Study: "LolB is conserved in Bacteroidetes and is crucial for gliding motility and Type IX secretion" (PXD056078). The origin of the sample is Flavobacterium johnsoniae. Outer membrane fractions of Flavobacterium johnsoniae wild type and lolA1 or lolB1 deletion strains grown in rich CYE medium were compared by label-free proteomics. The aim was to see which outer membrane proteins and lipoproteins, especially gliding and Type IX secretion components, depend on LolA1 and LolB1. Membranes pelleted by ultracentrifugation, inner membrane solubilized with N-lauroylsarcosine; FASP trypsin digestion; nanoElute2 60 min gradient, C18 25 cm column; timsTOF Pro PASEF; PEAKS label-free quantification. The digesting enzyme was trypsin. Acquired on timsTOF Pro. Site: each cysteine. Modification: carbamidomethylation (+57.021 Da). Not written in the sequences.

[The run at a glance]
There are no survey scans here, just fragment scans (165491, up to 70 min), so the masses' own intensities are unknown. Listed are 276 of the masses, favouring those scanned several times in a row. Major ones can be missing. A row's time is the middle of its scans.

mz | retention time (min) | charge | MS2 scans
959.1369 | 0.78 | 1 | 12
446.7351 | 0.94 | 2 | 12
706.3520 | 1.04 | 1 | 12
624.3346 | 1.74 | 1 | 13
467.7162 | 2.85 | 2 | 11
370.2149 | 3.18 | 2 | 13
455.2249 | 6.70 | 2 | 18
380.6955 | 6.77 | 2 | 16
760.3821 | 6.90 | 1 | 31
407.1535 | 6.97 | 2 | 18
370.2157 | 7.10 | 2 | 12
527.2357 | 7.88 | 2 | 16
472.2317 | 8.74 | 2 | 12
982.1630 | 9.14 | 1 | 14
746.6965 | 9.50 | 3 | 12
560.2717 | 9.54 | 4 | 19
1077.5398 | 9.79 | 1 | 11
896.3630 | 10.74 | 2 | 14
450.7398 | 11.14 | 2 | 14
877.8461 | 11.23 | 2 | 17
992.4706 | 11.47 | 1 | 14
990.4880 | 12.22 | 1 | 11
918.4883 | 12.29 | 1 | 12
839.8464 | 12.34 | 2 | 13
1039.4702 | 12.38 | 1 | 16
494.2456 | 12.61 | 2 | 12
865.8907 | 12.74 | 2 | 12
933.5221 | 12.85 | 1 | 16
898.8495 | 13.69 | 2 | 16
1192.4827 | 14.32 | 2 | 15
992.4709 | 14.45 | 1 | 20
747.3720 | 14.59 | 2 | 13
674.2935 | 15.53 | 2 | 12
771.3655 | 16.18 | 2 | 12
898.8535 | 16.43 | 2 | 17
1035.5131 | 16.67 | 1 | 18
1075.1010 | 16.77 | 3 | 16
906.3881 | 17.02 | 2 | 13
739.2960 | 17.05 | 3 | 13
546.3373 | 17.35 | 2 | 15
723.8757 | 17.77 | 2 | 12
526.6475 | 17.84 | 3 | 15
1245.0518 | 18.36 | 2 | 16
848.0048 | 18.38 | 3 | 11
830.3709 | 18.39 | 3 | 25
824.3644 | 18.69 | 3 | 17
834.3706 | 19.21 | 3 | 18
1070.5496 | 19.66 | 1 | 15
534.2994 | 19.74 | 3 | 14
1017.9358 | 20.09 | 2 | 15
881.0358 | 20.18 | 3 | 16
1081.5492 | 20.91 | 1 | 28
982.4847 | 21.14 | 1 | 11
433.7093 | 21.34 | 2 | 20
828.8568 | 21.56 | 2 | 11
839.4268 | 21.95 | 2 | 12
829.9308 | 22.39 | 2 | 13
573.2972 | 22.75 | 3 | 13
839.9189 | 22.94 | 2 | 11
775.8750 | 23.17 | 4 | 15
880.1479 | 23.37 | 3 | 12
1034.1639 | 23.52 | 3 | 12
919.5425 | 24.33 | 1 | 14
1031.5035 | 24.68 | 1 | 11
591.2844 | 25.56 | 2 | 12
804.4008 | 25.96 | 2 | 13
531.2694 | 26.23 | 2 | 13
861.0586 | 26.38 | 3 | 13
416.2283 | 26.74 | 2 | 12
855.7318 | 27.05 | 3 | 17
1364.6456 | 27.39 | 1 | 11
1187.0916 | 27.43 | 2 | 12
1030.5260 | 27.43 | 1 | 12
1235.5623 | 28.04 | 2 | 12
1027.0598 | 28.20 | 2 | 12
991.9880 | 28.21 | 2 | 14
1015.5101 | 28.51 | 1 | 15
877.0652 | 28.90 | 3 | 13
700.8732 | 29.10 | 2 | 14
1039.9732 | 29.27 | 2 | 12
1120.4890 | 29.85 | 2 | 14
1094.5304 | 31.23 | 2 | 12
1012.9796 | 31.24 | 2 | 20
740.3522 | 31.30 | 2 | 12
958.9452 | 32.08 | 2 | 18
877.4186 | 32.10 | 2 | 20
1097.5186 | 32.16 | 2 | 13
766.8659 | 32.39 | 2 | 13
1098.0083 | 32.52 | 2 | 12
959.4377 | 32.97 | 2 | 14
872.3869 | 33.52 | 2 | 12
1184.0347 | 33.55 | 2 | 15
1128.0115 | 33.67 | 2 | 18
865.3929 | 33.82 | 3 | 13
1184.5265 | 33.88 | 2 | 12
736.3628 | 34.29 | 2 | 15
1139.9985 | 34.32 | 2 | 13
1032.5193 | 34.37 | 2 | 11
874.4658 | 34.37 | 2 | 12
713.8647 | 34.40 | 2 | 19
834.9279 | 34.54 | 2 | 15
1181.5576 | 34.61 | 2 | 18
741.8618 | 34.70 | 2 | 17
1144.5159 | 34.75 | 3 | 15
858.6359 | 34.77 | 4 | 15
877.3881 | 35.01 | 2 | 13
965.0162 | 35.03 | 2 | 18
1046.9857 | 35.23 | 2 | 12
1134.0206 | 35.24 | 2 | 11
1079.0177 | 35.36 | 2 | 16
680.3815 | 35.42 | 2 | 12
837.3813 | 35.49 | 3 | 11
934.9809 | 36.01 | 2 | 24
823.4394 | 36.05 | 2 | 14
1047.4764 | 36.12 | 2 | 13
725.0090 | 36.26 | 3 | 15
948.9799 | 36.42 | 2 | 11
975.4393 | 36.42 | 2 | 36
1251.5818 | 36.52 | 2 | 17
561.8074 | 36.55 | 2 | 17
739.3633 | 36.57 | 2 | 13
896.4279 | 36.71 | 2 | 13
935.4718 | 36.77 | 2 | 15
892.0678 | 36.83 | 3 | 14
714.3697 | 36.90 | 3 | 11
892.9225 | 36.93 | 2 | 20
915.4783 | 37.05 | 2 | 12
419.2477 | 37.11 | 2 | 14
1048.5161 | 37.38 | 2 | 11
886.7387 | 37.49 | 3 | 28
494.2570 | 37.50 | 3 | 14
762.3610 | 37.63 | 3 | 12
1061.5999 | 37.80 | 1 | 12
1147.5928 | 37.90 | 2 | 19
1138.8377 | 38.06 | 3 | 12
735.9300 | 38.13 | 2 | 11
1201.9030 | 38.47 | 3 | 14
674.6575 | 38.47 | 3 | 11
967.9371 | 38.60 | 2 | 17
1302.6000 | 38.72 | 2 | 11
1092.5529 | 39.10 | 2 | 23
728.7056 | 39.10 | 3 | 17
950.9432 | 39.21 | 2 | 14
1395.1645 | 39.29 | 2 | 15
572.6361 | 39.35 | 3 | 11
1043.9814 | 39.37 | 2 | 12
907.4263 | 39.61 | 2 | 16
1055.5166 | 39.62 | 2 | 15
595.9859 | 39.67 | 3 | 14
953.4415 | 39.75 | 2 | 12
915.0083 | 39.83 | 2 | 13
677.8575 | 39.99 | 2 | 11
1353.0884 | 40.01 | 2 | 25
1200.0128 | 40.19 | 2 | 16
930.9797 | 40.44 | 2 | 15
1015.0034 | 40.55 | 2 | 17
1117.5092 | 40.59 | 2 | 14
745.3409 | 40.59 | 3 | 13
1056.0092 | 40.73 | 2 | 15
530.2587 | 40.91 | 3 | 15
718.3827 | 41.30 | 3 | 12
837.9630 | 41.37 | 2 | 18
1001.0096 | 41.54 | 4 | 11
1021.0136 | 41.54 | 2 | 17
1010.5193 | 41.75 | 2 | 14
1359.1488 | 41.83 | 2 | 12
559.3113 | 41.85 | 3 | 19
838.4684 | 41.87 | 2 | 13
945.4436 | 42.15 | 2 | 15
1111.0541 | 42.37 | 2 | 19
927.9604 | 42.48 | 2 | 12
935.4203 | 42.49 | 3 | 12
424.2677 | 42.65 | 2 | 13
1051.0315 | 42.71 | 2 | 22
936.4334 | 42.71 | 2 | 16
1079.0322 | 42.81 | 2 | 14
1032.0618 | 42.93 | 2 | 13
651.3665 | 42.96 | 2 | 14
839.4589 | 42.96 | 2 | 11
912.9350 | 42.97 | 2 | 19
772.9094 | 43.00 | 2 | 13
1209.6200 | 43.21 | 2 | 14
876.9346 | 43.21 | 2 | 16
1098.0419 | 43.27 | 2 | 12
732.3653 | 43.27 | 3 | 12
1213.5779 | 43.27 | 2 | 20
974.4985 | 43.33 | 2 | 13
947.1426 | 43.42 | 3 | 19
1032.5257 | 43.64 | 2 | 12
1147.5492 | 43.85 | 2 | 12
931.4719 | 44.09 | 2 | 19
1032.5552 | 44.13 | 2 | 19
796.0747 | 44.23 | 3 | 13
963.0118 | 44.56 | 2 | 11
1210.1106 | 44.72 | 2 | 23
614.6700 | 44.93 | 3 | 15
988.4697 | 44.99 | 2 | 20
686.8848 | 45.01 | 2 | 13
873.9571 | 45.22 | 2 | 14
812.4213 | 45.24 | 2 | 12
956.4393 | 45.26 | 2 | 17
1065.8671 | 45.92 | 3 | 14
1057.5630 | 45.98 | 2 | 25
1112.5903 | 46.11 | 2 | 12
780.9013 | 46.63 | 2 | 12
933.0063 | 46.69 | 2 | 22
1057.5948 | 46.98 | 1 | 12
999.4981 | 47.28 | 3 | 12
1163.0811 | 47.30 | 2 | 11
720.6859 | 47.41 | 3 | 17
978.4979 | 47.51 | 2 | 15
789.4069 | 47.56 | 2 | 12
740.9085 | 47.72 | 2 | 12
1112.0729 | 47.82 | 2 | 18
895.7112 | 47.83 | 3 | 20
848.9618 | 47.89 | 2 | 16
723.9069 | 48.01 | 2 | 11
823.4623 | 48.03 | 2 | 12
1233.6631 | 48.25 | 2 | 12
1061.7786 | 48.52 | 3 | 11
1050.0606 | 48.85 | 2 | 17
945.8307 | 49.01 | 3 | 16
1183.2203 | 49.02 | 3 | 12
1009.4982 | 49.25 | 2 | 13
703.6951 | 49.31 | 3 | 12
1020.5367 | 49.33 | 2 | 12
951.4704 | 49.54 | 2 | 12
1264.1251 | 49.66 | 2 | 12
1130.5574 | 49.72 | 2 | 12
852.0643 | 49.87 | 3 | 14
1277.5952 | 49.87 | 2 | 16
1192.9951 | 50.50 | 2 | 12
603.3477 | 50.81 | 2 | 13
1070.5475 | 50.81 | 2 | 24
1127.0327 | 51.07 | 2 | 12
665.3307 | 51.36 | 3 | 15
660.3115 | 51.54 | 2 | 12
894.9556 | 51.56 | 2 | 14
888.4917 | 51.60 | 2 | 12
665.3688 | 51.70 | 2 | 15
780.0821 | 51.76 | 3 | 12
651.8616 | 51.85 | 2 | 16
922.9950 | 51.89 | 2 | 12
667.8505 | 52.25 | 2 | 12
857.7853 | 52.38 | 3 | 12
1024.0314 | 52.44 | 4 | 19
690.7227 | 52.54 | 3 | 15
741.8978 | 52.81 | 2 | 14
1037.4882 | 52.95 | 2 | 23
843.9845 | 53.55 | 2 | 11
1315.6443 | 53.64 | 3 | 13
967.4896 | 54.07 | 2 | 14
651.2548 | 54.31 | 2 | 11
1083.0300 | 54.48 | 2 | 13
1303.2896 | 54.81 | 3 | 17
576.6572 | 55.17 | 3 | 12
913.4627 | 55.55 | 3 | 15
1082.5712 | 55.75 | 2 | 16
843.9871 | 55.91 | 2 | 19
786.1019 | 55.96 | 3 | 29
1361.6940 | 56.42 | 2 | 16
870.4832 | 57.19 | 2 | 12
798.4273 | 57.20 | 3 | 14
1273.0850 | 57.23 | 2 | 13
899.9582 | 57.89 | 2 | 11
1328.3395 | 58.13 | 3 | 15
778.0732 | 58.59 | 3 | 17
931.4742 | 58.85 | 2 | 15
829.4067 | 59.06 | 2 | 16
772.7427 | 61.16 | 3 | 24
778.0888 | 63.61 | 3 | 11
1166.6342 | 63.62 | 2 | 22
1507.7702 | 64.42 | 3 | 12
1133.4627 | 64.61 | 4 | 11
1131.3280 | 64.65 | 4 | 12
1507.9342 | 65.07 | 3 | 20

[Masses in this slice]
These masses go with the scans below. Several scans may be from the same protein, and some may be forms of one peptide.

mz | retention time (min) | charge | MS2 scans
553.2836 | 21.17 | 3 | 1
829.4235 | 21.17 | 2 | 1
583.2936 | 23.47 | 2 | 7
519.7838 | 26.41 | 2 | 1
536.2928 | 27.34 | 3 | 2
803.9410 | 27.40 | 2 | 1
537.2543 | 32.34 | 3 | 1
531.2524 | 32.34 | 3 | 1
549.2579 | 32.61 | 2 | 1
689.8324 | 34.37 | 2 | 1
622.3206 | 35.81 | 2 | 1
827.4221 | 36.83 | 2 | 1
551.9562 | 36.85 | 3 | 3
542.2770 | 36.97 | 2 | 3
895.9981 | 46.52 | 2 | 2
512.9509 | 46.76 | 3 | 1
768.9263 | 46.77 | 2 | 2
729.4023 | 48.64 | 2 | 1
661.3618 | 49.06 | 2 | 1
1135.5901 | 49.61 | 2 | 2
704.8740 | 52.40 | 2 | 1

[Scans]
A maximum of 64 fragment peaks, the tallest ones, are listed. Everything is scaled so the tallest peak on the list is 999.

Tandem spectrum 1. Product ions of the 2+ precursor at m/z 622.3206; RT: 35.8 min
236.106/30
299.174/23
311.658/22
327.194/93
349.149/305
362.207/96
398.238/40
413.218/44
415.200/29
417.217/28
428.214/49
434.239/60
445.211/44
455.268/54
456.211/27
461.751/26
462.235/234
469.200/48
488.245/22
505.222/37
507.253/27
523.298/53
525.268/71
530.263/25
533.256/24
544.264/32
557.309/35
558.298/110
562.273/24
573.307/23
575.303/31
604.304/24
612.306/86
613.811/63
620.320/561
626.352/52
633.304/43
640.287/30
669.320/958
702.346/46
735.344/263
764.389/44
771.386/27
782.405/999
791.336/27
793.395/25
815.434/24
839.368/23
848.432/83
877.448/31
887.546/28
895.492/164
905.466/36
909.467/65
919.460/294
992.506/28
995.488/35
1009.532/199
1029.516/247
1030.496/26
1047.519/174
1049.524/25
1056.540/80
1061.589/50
Possible peptides:
- SFNIIGSYGTGK - 99%
Protein: ATP-binding protein (Fjoh_3012, A5FFI7)
Identified fragments: 349.149 b3 | 362.207 y4 | 398.238 int NIIG | 434.239 a4 | 445.211 b4-NH3 | 462.235 b4 | 507.253 y5-H2O | 525.268 y5 | 557.309 b5-H2O | 558.298 b5-NH3 | 612.306 y6 | 613.811 prec-NH3^2 | 669.320 y7 | 702.346 b7-NH3 | 764.389 y8-H2O | 782.405 y8 | 895.492 y9 | 992.506 y10-NH3 | 1009.532 y10

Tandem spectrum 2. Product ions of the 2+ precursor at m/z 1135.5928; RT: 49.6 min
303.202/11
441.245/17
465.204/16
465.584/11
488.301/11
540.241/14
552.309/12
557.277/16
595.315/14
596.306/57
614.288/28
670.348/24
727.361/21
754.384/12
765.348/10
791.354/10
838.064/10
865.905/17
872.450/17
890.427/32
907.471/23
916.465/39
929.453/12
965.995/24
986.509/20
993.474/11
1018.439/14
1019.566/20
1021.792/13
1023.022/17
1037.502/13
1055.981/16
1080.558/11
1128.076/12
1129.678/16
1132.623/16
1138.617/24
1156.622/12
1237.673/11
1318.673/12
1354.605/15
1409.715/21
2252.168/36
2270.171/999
Possible peptides:
- INNASLGGYFTTITNSELAGVK - 90%
Protein: Putative hydrolase of the HAD superfamily (SAMN05444388_103402, A0A1M5LB21)
Identified fragments: 303.202 y3 | 595.315 b6-H2O | 596.306 b6-NH3 | 670.348 b7 | 727.361 b8 | 890.427 b9 | 1037.502 b10 | 1132.623 y11 | 2270.171 prec

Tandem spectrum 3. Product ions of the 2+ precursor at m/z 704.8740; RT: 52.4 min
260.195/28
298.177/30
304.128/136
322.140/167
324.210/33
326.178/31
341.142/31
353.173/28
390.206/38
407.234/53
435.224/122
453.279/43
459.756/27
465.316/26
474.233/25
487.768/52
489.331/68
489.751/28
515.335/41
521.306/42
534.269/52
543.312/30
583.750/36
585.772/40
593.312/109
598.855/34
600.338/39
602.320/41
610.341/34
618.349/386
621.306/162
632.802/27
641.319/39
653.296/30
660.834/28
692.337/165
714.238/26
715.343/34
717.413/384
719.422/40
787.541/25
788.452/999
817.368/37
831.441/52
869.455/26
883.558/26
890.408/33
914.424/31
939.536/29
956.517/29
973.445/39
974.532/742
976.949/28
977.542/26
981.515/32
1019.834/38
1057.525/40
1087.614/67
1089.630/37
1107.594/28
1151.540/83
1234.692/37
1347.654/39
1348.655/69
Possible peptides:
- SSFLWAVEQTLK - 99%
Protein: ATP-binding protein (Fjoh_3012, A5FFI7)
Identified fragments: 260.195 y2 | 304.128 b3-H2O | 322.140 b3 | 435.224 b4 | 487.768 y8^2 | 534.269 int SFLW | 593.312 a5 | 600.338 y5-H2O | 618.349 y5 | 621.306 b5 | 692.337 b6 | 717.413 y6 | 788.452 y7 | 956.517 y8-H2O | 974.532 y8 | 1087.614 y9 | 1234.692 y10

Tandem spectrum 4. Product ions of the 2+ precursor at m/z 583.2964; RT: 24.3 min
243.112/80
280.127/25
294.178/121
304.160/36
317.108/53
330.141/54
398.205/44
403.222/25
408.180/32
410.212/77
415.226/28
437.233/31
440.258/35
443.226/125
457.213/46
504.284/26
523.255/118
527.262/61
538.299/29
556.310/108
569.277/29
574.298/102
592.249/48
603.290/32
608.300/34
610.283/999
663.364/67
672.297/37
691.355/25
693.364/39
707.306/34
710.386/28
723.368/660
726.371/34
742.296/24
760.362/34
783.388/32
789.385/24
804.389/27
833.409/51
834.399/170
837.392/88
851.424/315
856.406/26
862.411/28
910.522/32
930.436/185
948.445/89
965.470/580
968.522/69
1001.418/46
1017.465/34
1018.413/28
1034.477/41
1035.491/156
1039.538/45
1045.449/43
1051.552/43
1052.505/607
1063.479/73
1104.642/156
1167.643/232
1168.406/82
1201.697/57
Possible peptides:
- ISNQISNDFK - 99%
Protein: ATP-binding protein (Fjoh_3012, A5FFI7)
Identified fragments: 294.178 y2 | 317.108 int SND | 330.141 int SNQ | 443.226 b4 | 523.255 y4 | 538.299 b5-H2O | 556.310 b5 | 574.298 prec-H2O^2 | 610.283 y5 | 723.368 y6 | 833.409 y7-H2O | 834.399 y7-NH3 | 851.424 y7 | 948.445 y8-NH3 | 965.470 y8 | 1052.505 y9

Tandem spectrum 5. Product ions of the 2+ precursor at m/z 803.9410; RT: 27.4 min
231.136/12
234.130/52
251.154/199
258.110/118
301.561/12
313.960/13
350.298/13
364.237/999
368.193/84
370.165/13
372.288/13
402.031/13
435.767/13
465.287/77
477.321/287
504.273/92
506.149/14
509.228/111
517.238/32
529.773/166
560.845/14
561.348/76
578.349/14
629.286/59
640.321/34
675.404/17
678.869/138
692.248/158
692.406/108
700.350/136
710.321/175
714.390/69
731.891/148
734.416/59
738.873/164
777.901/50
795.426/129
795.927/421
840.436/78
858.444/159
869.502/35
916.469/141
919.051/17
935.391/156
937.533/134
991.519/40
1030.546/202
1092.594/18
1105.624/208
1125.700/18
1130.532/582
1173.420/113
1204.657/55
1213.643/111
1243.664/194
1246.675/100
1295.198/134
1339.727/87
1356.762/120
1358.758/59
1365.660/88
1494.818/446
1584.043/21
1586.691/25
Possible peptides:
- LHIITNGFAHVQEK - 90%
Protein: Putative hydrolase of the HAD superfamily (SAMN05444388_103402, A0A1M5LB21)
Identified fragments: 251.154 b2 | 364.237 b3 | 465.287 int HIIT | 477.321 b4 | 678.869 y12^2 | 692.406 b6 | 738.873 y13-NH3^2 | 795.426 prec-NH3^2 | 840.436 y7-H2O | 858.444 y7 | 1243.664 y11 | 1339.727 y12-NH3

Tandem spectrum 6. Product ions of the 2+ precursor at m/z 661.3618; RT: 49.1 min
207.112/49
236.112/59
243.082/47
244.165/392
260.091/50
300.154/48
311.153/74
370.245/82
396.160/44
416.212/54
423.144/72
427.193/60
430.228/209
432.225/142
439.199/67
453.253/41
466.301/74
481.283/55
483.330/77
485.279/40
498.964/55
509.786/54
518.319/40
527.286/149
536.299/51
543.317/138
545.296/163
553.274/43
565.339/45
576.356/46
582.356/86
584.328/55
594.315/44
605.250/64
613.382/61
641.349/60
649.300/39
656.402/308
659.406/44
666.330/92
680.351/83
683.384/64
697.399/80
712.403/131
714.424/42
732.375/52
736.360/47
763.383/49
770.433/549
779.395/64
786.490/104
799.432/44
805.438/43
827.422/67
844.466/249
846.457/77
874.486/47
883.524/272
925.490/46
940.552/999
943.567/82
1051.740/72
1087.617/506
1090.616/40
Possible peptides:
- AYFGLNLLADPK - 99%
Protein: ATP-binding protein (Fjoh_3012, A5FFI7)
Identified fragments: 207.112 a2 | 244.165 y2 | 300.154 int LAD | 430.228 y4 | 432.225 int FGLN | 439.199 b4 | 543.317 y5 | 649.300 b6-NH3 | 656.402 y6 | 666.330 b6 | 770.433 y7 | 779.395 b7 | 874.486 b8-H2O | 883.524 y8 | 940.552 y9 | 1087.617 y10

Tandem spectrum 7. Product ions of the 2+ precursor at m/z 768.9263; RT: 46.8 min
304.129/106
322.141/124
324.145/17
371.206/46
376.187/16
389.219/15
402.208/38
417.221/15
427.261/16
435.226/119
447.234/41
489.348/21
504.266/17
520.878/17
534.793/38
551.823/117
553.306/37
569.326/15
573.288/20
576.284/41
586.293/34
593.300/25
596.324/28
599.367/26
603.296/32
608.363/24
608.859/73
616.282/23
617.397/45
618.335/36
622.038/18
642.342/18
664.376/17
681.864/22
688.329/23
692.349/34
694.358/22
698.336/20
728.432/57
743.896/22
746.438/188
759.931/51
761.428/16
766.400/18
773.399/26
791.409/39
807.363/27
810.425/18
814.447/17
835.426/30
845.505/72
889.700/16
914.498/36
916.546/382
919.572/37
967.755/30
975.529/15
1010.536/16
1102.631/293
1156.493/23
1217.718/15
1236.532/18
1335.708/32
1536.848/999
Compared with scan 3, the neutral mass is about 128.10 Da heavier. The peaks in common include scan 3's b3, b4 and b6. Moved by the same mass, divided by the ion's charge: scan 3's y5 to 746.438 (y6 here), y6 to 845.505 (y7 here), y7 to 916.546 (y8 here), y8 to 1102.631 (y9 here), y8^2 to 551.823 (y9^2 here).
Possible peptides:
- SSFLWAVEQTLKK - 99%
Protein: ATP-binding protein (Fjoh_3012, A5FFI7)
Identified fragments: 304.129 b3-H2O | 322.141 b3 | 417.221 b4-H2O | 435.226 b4 | 489.348 y4 | 551.823 y9^2 | 603.296 b5-H2O | 608.363 y10^2 | 617.397 y5 | 692.349 b6 | 728.432 y6-H2O | 746.438 y6 | 759.931 prec-H2O^2 | 773.399 b7-H2O | 791.409 b7 | 845.505 y7 | 916.546 y8 | 1102.631 y9 | 1536.848 prec

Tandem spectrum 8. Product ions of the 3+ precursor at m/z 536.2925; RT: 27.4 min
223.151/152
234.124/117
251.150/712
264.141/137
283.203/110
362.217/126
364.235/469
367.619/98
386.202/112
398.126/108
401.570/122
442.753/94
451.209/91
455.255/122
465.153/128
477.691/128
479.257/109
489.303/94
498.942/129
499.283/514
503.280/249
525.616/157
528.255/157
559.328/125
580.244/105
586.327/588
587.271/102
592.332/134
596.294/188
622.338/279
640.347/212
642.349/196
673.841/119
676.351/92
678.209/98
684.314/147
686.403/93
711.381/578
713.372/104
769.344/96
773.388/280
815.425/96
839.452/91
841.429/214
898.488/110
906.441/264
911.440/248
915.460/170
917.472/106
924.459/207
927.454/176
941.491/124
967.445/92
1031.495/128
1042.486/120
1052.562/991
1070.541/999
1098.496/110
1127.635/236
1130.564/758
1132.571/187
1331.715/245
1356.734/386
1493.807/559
Possible peptides:
- LHIITNGFAHVQEK - 99%
Protein: Putative hydrolase of the HAD superfamily (SAMN05444388_103402, A0A1M5LB21)
Identified fragments: 223.151 a2 | 251.150 b2 | 364.235 b3 | 386.202 y3-H2O | 503.280 y4 | 622.338 y5-H2O | 640.347 y5 | 711.381 y6 | 841.429 y7-NH3 | 915.460 y8 | 1130.564 y10 | 1331.715 b12 | 1356.734 y12 | 1493.807 y13

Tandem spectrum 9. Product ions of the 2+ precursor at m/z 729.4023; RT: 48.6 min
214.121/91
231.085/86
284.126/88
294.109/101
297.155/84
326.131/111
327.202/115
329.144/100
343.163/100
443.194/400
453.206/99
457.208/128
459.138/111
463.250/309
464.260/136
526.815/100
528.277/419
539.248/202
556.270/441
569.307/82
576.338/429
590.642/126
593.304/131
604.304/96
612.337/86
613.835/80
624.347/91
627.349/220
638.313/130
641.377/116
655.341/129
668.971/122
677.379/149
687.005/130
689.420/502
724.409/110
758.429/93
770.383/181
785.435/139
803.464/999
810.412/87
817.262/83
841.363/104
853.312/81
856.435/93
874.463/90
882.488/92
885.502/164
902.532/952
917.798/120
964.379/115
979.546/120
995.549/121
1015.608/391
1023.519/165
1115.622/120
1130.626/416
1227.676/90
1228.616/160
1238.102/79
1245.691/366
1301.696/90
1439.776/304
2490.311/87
Possible peptides:
- NVNDIVNLLTQSK - 99%
Protein: ATP-binding protein (Fjoh_3012, A5FFI7)
Identified fragments: 214.121 b2 | 327.202 int IVN | 329.144 int VND | 343.163 int NDI | 443.194 b4 | 463.250 y4 | 528.277 a5 | 539.248 b5-NH3 | 556.270 b5 | 576.338 y5 | 613.835 y11-H2O^2 | 627.349 a6 | 638.313 b6-NH3 | 655.341 b6 | 689.420 y6 | 803.464 y7 | 885.502 y8-NH3 | 902.532 y8 | 995.549 b9 | 1015.608 y9 | 1130.626 y10 | 1227.676 y11-NH3

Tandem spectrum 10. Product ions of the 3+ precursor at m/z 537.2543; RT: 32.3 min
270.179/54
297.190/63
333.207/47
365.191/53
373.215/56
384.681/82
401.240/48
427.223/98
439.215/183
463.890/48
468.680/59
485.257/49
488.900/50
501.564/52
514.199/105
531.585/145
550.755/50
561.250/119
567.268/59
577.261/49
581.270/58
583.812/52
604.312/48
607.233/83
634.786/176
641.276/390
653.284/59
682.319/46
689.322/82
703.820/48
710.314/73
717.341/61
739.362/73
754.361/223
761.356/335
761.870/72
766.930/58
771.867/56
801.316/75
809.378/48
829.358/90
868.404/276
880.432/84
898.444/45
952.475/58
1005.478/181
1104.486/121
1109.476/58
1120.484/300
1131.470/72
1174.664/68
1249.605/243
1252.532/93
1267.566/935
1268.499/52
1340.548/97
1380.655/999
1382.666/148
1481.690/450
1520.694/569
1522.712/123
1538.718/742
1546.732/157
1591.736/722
Possible peptides:
- AGTLFDHNLSDYEK - 99%
Protein: ATP-binding protein (Fjoh_3012, A5FFI7)
Identified fragments: 365.191 int HNL | 439.215 y3 | 531.585 prec-NH3^3 | 577.261 b11-H2O^2 | 641.276 y5 | 682.319 y11-NH3^2 | 754.361 y6 | 761.356 y13-NH3^2 | 868.404 y7 | 1005.478 y8 | 1120.484 y9 | 1267.566 y10 | 1380.655 y11 | 1481.690 y12 | 1520.694 y13-H2O | 1538.718 y13

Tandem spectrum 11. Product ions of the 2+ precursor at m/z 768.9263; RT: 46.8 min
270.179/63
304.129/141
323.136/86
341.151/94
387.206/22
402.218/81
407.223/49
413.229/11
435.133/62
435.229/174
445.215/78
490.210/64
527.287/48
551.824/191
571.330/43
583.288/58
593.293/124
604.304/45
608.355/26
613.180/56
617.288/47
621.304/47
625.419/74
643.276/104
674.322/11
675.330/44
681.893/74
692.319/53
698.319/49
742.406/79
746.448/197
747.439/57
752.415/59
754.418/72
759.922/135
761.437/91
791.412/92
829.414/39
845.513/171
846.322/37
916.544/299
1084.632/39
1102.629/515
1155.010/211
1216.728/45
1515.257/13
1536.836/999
Same precursor as scan 7 and at about the same time. The peaks in common include that scan's b4, b7, y6, y7, y8, y9, y9^2 and y10^2.
Possible peptides:
- SSFLWAVEQTLKK - 99%
Protein: ATP-binding protein (Fjoh_3012, A5FFI7)
Identified fragments: 304.129 b3-H2O | 435.229 b4 | 551.824 y9^2 | 608.355 y10^2 | 621.304 b5 | 674.322 b6-H2O | 681.893 y11^2 | 746.448 y6 | 759.922 prec-H2O^2 | 791.412 b7 | 845.513 y7 | 916.544 y8 | 1084.632 y9-H2O | 1102.629 y9

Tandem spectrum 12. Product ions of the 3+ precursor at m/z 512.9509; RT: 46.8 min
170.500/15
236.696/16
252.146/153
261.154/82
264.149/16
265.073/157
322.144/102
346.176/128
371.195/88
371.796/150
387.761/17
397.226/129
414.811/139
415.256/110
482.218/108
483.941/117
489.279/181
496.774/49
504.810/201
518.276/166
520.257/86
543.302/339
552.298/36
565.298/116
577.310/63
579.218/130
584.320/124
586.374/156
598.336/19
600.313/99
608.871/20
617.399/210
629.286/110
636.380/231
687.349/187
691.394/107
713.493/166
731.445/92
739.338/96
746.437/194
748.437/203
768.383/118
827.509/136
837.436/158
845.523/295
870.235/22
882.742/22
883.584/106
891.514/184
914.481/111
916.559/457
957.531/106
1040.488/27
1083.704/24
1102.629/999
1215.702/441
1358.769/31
Same neutral mass as scan 7, in a different charge state and at about the same time. Shared peaks include scan 7's b3, y5, y6, y7, y8 and y9.
Possible peptides:
- SSFLWAVEQTLKK - 99%
Protein: ATP-binding protein (Fjoh_3012, A5FFI7)
Identified fragments: 322.144 b3 | 483.941 y12^3 | 518.276 int FLWA | 543.302 y9-NH3^2 | 617.399 y5 | 687.349 b12-NH3^2 | 746.437 y6 | 827.509 y7-H2O | 845.523 y7 | 916.559 y8 | 1102.629 y9 | 1215.702 y10

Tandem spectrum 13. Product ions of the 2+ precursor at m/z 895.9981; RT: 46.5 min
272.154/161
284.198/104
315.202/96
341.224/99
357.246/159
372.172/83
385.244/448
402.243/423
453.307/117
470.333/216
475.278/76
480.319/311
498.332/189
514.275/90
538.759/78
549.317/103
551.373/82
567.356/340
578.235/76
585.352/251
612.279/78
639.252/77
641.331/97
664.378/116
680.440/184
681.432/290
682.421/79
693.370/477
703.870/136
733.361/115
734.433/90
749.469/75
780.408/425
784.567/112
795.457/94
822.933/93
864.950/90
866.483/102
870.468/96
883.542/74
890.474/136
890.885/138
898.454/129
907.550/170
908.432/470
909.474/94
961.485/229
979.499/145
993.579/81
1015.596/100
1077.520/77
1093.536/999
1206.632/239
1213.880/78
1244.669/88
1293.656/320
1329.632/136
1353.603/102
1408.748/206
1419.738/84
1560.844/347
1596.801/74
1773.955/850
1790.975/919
Possible peptides:
- TIGLLSINAQSGSFINR - 99%
Protein: ATP-binding protein (Fjoh_3012, A5FFI7)
Identified fragments: 284.198 int IGL | 385.244 b4 | 402.243 y3 | 470.333 a5 | 480.319 b5-H2O | 498.332 b5 | 538.759 y10-NH3^2 | 549.317 y4 | 567.356 b6-H2O | 585.352 b6 | 680.440 b7-H2O | 693.370 y6 | 703.870 y13^2 | 780.408 y7 | 795.457 b8-NH3 | 866.483 b9-NH3 | 883.542 b9 | 961.485 y9-H2O | 979.499 y9 | 993.579 b10-H2O | 1093.536 y10 | 1206.632 y11 | 1293.656 y12 | 1790.975 prec

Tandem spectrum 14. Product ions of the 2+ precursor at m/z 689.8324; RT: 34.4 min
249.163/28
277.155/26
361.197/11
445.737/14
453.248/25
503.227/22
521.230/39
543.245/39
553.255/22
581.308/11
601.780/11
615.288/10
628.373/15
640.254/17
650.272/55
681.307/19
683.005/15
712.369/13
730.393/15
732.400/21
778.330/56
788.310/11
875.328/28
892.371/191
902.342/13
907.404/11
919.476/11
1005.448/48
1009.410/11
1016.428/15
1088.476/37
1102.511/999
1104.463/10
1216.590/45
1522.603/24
Possible peptides:
- YLPINQECWR - 70%
- YIPINQECWR - 30%
Protein: Putative hydrolase of the HAD superfamily (SAMN05444388_103402, A0A1M5LB21)
Identified fragments for the leading candidate: 249.163 a2 | 277.155 b2 | 361.197 y2 | 453.248 int PINQ | 503.227 y7^2 | 521.230 y3 | 543.245 y8-NH3^2 | 650.272 y4 | 712.369 b6-NH3 | 778.330 y5 | 892.371 y6 | 1005.448 y7 | 1102.511 y8

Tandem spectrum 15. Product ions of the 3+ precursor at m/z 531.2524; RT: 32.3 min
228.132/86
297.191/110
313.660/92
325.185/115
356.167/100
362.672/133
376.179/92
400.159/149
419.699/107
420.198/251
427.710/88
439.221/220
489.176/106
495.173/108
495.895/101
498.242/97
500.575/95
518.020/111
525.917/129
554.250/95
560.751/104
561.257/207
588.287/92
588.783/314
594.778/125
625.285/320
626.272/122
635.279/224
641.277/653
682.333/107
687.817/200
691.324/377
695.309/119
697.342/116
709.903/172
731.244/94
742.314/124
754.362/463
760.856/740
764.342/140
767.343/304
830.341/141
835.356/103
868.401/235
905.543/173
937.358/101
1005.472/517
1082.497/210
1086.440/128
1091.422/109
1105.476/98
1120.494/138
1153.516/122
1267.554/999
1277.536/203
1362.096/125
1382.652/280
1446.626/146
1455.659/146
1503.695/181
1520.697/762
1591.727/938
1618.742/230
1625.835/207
Against scan 10, the neutral mass is about 18.01 Da lighter. The peaks in common include that scan's y3, y5, y6, y7, y8, y9 and y10. Shifted by that mass: scan 10's y13 to 1520.697.
Possible peptides:
- AGT(-h2o)LFDHNLSDYEK - 85%
- none of these - 15%
Protein: ATP-binding protein (Fjoh_3012, A5FFI7)
Identified fragments: 228.132 int NL | 297.191 a4 | 325.185 b4 | 362.672 b7^2 | 400.159 int FDH | 419.699 b8^2 | 439.221 y3 | 495.173 int SDYE | 554.250 y4 | 560.751 y9^2 | 625.285 y10-H2O^2 | 641.277 y5 | 754.362 y6 | 760.856 y13^2 | 868.401 y7 | 1005.472 y8 | 1120.494 y9 | 1153.516 b11 | 1267.554 y10 | 1446.626 y12-NH3 | 1503.695 y13-NH3 | 1520.697 y13

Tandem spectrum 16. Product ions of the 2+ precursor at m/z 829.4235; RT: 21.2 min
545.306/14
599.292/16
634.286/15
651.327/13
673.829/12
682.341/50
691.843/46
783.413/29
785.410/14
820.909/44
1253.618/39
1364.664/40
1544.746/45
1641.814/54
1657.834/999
Possible peptides:
- LYQNDQITHQELR - 90%
Protein: Putative hydrolase of the HAD superfamily (SAMN05444388_103402, A0A1M5LB21)
Identified fragments: 545.306 y4 | 634.286 b5 | 682.341 y11-H2O^2 | 783.413 y6 | 820.909 prec-NH3^2 | 1253.618 y10 | 1364.664 y11-NH3 | 1544.746 y12 | 1657.834 prec

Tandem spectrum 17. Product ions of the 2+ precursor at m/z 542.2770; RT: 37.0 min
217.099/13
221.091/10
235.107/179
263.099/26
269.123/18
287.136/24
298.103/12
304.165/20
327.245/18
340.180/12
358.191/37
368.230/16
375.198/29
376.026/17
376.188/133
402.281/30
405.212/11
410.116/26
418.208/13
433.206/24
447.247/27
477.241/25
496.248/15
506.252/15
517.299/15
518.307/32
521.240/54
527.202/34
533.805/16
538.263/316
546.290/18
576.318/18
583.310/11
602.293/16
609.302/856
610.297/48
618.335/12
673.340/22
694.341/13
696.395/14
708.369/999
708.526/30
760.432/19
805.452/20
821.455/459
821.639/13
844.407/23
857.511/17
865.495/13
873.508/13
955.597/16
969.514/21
Possible peptides:
- DFLVAYAER - 99%
Protein: ATP-binding protein (Fjoh_3012, A5FFI7)
Identified fragments: 235.107 a2 | 263.099 b2 | 287.136 y2-NH3 | 304.165 y2 | 375.198 y3 | 376.188 b3 | 405.212 int VAYA | 521.240 y4-NH3 | 538.263 y4 | 546.290 b5 | 609.302 y5 | 708.369 y6 | 821.455 y7

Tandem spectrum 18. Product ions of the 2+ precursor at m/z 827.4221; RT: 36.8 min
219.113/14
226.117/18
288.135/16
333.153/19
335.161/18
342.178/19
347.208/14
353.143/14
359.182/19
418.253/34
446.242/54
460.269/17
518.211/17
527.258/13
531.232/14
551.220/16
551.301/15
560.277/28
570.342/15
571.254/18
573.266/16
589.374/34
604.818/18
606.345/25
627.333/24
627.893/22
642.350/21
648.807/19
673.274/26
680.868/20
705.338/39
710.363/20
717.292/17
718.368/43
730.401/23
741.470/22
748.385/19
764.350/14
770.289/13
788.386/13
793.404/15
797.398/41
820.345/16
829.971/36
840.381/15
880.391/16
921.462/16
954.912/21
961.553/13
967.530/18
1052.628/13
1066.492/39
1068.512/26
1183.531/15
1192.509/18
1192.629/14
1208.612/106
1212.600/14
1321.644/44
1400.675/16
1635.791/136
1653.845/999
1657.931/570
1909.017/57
Possible peptides:
- AFNINEDYVKEIAK - 90%
Protein: ATP-binding protein (Fjoh_3012, A5FFI7)
Identified fragments: 219.113 b2 | 333.153 b3 | 446.242 b4 | 460.269 y4 | 560.277 b5 | 604.818 y10^2 | 718.368 y12^2 | 1066.492 b9 | 1208.612 y10 | 1653.845 prec

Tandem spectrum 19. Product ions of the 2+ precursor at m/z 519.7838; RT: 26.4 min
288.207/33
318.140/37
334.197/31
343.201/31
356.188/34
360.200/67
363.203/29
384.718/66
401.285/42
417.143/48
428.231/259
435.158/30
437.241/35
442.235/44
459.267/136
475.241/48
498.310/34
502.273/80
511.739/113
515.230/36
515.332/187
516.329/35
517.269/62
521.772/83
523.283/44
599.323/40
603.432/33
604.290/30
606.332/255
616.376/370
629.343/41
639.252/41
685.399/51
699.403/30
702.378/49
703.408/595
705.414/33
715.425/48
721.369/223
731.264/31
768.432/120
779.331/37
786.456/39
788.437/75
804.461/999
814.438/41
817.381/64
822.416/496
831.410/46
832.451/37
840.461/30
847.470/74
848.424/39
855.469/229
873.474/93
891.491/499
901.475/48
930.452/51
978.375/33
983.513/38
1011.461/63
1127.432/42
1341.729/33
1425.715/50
Possible peptides:
- FSTSTNIIR - 99%
Protein: ATP-binding protein (Fjoh_3012, A5FFI7)
Identified fragments: 288.207 y2 | 318.140 b3-H2O | 343.201 y6-H2O^2 | 401.285 y3 | 437.241 y8-H2O^2 | 498.310 y4-NH3 | 515.332 y4 | 616.376 y5 | 685.399 y6-H2O | 703.408 y6 | 786.456 y7-H2O | 804.461 y7 | 873.474 y8-H2O | 891.491 y8

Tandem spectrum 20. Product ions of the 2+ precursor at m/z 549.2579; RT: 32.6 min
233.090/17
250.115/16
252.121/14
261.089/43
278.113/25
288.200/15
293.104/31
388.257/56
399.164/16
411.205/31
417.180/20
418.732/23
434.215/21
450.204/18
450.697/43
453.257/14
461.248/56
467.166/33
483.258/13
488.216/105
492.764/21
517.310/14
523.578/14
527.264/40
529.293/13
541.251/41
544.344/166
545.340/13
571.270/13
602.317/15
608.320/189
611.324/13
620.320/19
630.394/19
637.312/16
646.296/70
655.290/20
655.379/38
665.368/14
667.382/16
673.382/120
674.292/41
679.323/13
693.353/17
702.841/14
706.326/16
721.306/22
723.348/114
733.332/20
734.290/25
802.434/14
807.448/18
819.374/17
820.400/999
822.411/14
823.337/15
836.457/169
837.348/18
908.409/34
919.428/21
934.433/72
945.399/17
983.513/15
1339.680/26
Possible peptides:
- YNPDFGAWK - 99%
Protein: ATP-binding protein (Fjoh_3012, A5FFI7)
Identified fragments: 250.115 a2 | 261.089 b2-NH3 | 278.113 b2 | 417.180 int PDFG | 461.248 y4 | 488.216 int PDFGA | 608.320 y5 | 674.292 int PDFGAW | 706.326 y6-NH3 | 723.348 y6 | 820.400 y7 | 934.433 y8
Likely interfering peptide: GGFYEGVGALK (2+), giving 388.257 y4 | 544.344 y6 | 836.457 y8 | 983.513 y9

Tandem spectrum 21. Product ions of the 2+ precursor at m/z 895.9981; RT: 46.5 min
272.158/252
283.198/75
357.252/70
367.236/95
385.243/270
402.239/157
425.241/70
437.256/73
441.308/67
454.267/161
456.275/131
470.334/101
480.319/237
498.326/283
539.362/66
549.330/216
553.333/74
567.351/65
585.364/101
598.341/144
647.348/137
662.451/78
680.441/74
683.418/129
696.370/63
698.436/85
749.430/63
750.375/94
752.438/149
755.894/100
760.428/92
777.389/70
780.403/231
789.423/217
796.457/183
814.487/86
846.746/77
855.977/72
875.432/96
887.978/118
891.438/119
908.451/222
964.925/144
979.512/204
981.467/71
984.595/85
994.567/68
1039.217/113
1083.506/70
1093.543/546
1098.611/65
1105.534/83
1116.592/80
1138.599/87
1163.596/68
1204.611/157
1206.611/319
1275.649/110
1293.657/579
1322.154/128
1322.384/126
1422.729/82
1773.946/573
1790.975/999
Same precursor as scan 13 and at about the same time. The peaks in common include that scan's b5, b6, y3, y7, y9, y10, y11 and y12.
Possible peptides:
- TIGLLSINAQSGSFINR - 99%
Protein: ATP-binding protein (Fjoh_3012, A5FFI7)
Identified fragments: 272.158 b3 | 367.236 b4-H2O | 385.243 b4 | 402.239 y3 | 470.334 a5 | 480.319 b5-H2O | 498.326 b5 | 567.351 b6-H2O | 585.364 b6 | 680.441 b7-H2O | 698.436 b7 | 760.428 y14^2 | 780.403 y7 | 891.438 y8-NH3 | 908.451 y8 | 979.512 y9 | 994.567 b10-NH3 | 1093.543 y10 | 1098.611 b11 | 1138.599 b12-NH3 | 1206.611 y11 | 1275.649 y12-H2O | 1293.657 y12 | 1790.975 prec

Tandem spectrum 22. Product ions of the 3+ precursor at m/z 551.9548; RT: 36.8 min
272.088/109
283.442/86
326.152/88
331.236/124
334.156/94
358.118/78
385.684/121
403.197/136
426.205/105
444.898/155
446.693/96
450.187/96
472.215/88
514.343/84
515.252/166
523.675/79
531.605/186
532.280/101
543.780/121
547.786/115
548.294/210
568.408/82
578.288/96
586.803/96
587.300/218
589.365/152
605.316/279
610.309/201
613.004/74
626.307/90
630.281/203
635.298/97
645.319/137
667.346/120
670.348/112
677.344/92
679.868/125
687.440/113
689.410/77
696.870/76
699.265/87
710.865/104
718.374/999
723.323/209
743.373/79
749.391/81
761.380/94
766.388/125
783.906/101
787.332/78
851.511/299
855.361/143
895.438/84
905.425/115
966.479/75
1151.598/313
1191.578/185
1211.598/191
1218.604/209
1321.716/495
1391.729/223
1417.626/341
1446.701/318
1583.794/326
Possible peptides:
- AFNINEDYVKEIAK - 90%
Protein: ATP-binding protein (Fjoh_3012, A5FFI7)
Identified fragments: 331.236 y3 | 547.786 y9^2 | 687.440 y6 | 718.374 y12^2 | 787.332 b7-NH3 | 1191.578 y10-NH3 | 1321.716 y11

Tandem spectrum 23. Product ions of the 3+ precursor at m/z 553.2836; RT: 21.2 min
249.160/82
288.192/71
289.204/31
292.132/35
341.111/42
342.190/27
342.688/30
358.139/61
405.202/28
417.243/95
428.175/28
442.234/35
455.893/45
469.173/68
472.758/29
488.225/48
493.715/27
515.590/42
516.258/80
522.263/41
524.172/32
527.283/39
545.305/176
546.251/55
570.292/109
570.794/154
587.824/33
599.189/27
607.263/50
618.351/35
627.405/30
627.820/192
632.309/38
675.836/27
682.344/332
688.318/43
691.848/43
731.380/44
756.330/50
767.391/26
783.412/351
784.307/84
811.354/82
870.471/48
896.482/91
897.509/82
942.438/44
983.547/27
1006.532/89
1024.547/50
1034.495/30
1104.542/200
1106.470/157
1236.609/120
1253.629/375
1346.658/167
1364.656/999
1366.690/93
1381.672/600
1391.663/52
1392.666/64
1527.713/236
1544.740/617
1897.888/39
Same neutral mass as scan 16, at another charge and at about the same time. The peaks in common include scan 16's y4, y6, y10 and y12.
Possible peptides:
- LYQNDQITHQELR - 99%
Protein: Putative hydrolase of the HAD superfamily (SAMN05444388_103402, A0A1M5LB21)
Identified fragments: 249.160 a2 | 417.243 y3 | 545.305 y4 | 570.292 y9^2 | 570.794 y9^2 M+1 | 682.344 y11-H2O^2 | 783.412 y6 | 896.482 y7 | 1006.532 y8-H2O | 1024.547 y8 | 1236.609 y10-NH3 | 1253.629 y10 | 1364.656 y11-NH3 | 1381.672 y11 | 1527.713 y12-NH3 | 1544.740 y12

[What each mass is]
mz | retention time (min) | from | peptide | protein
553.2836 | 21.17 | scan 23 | LYQNDQITHQELR | Putative hydrolase of the HAD superfamily (A0A1M5LB21)
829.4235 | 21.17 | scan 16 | LYQNDQITHQELR | Putative hydrolase of the HAD superfamily (A0A1M5LB21)
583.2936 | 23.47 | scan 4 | ISNQISNDFK | ATP-binding protein (A5FFI7)
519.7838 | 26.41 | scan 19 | FSTSTNIIR | ATP-binding protein (A5FFI7)
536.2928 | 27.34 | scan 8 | LHIITNGFAHVQEK | Putative hydrolase of the HAD superfamily (A0A1M5LB21)
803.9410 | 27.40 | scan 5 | LHIITNGFAHVQEK | Putative hydrolase of the HAD superfamily (A0A1M5LB21)
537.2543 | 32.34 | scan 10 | AGTLFDHNLSDYEK | ATP-binding protein (A5FFI7)
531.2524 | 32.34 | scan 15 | AGT(-h2o)LFDHNLSDYEK | ATP-binding protein (A5FFI7)
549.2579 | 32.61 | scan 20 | YNPDFGAWK | ATP-binding protein (A5FFI7)
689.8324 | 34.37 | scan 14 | YLPINQECWR (I or L uncertain) | Putative hydrolase of the HAD superfamily (A0A1M5LB21)
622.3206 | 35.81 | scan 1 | SFNIIGSYGTGK | ATP-binding protein (A5FFI7)
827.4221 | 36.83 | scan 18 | AFNINEDYVKEIAK | ATP-binding protein (A5FFI7)
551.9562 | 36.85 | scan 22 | AFNINEDYVKEIAK | ATP-binding protein (A5FFI7)
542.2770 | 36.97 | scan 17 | DFLVAYAER | ATP-binding protein (A5FFI7)
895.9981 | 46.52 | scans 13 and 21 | TIGLLSINAQSGSFINR | ATP-binding protein (A5FFI7)
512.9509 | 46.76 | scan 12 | SSFLWAVEQTLKK | ATP-binding protein (A5FFI7)
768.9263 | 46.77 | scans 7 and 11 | SSFLWAVEQTLKK | ATP-binding protein (A5FFI7)
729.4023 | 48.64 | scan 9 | NVNDIVNLLTQSK | ATP-binding protein (A5FFI7)
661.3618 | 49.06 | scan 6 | AYFGLNLLADPK | ATP-binding protein (A5FFI7)
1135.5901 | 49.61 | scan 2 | INNASLGGYFTTITNSELAGVK | Putative hydrolase of the HAD superfamily (A0A1M5LB21)
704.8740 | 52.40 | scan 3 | SSFLWAVEQTLK | ATP-binding protein (A5FFI7)

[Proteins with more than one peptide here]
- Scans 1, 3, 4, 6, 7, 9, 10, 11, 12, 13, 15, 17, 18, 19, 20, 21 and 22: 12 peptides of ATP-binding protein (Fjoh_3012, A5FFI7). These scans cover residues 5-13, 30-39, 44-68, 71-82, 237-263, 334-342, 351-364 and 368-393 of its 1071 residues.
- Scans 2, 5, 8, 14, 16 and 23: 4 peptides of Putative hydrolase of the HAD superfamily (SAMN05444388_103402, A0A1M5LB21). These scans cover residues 47-69, 123-136 and 138-159 of its 228 residues.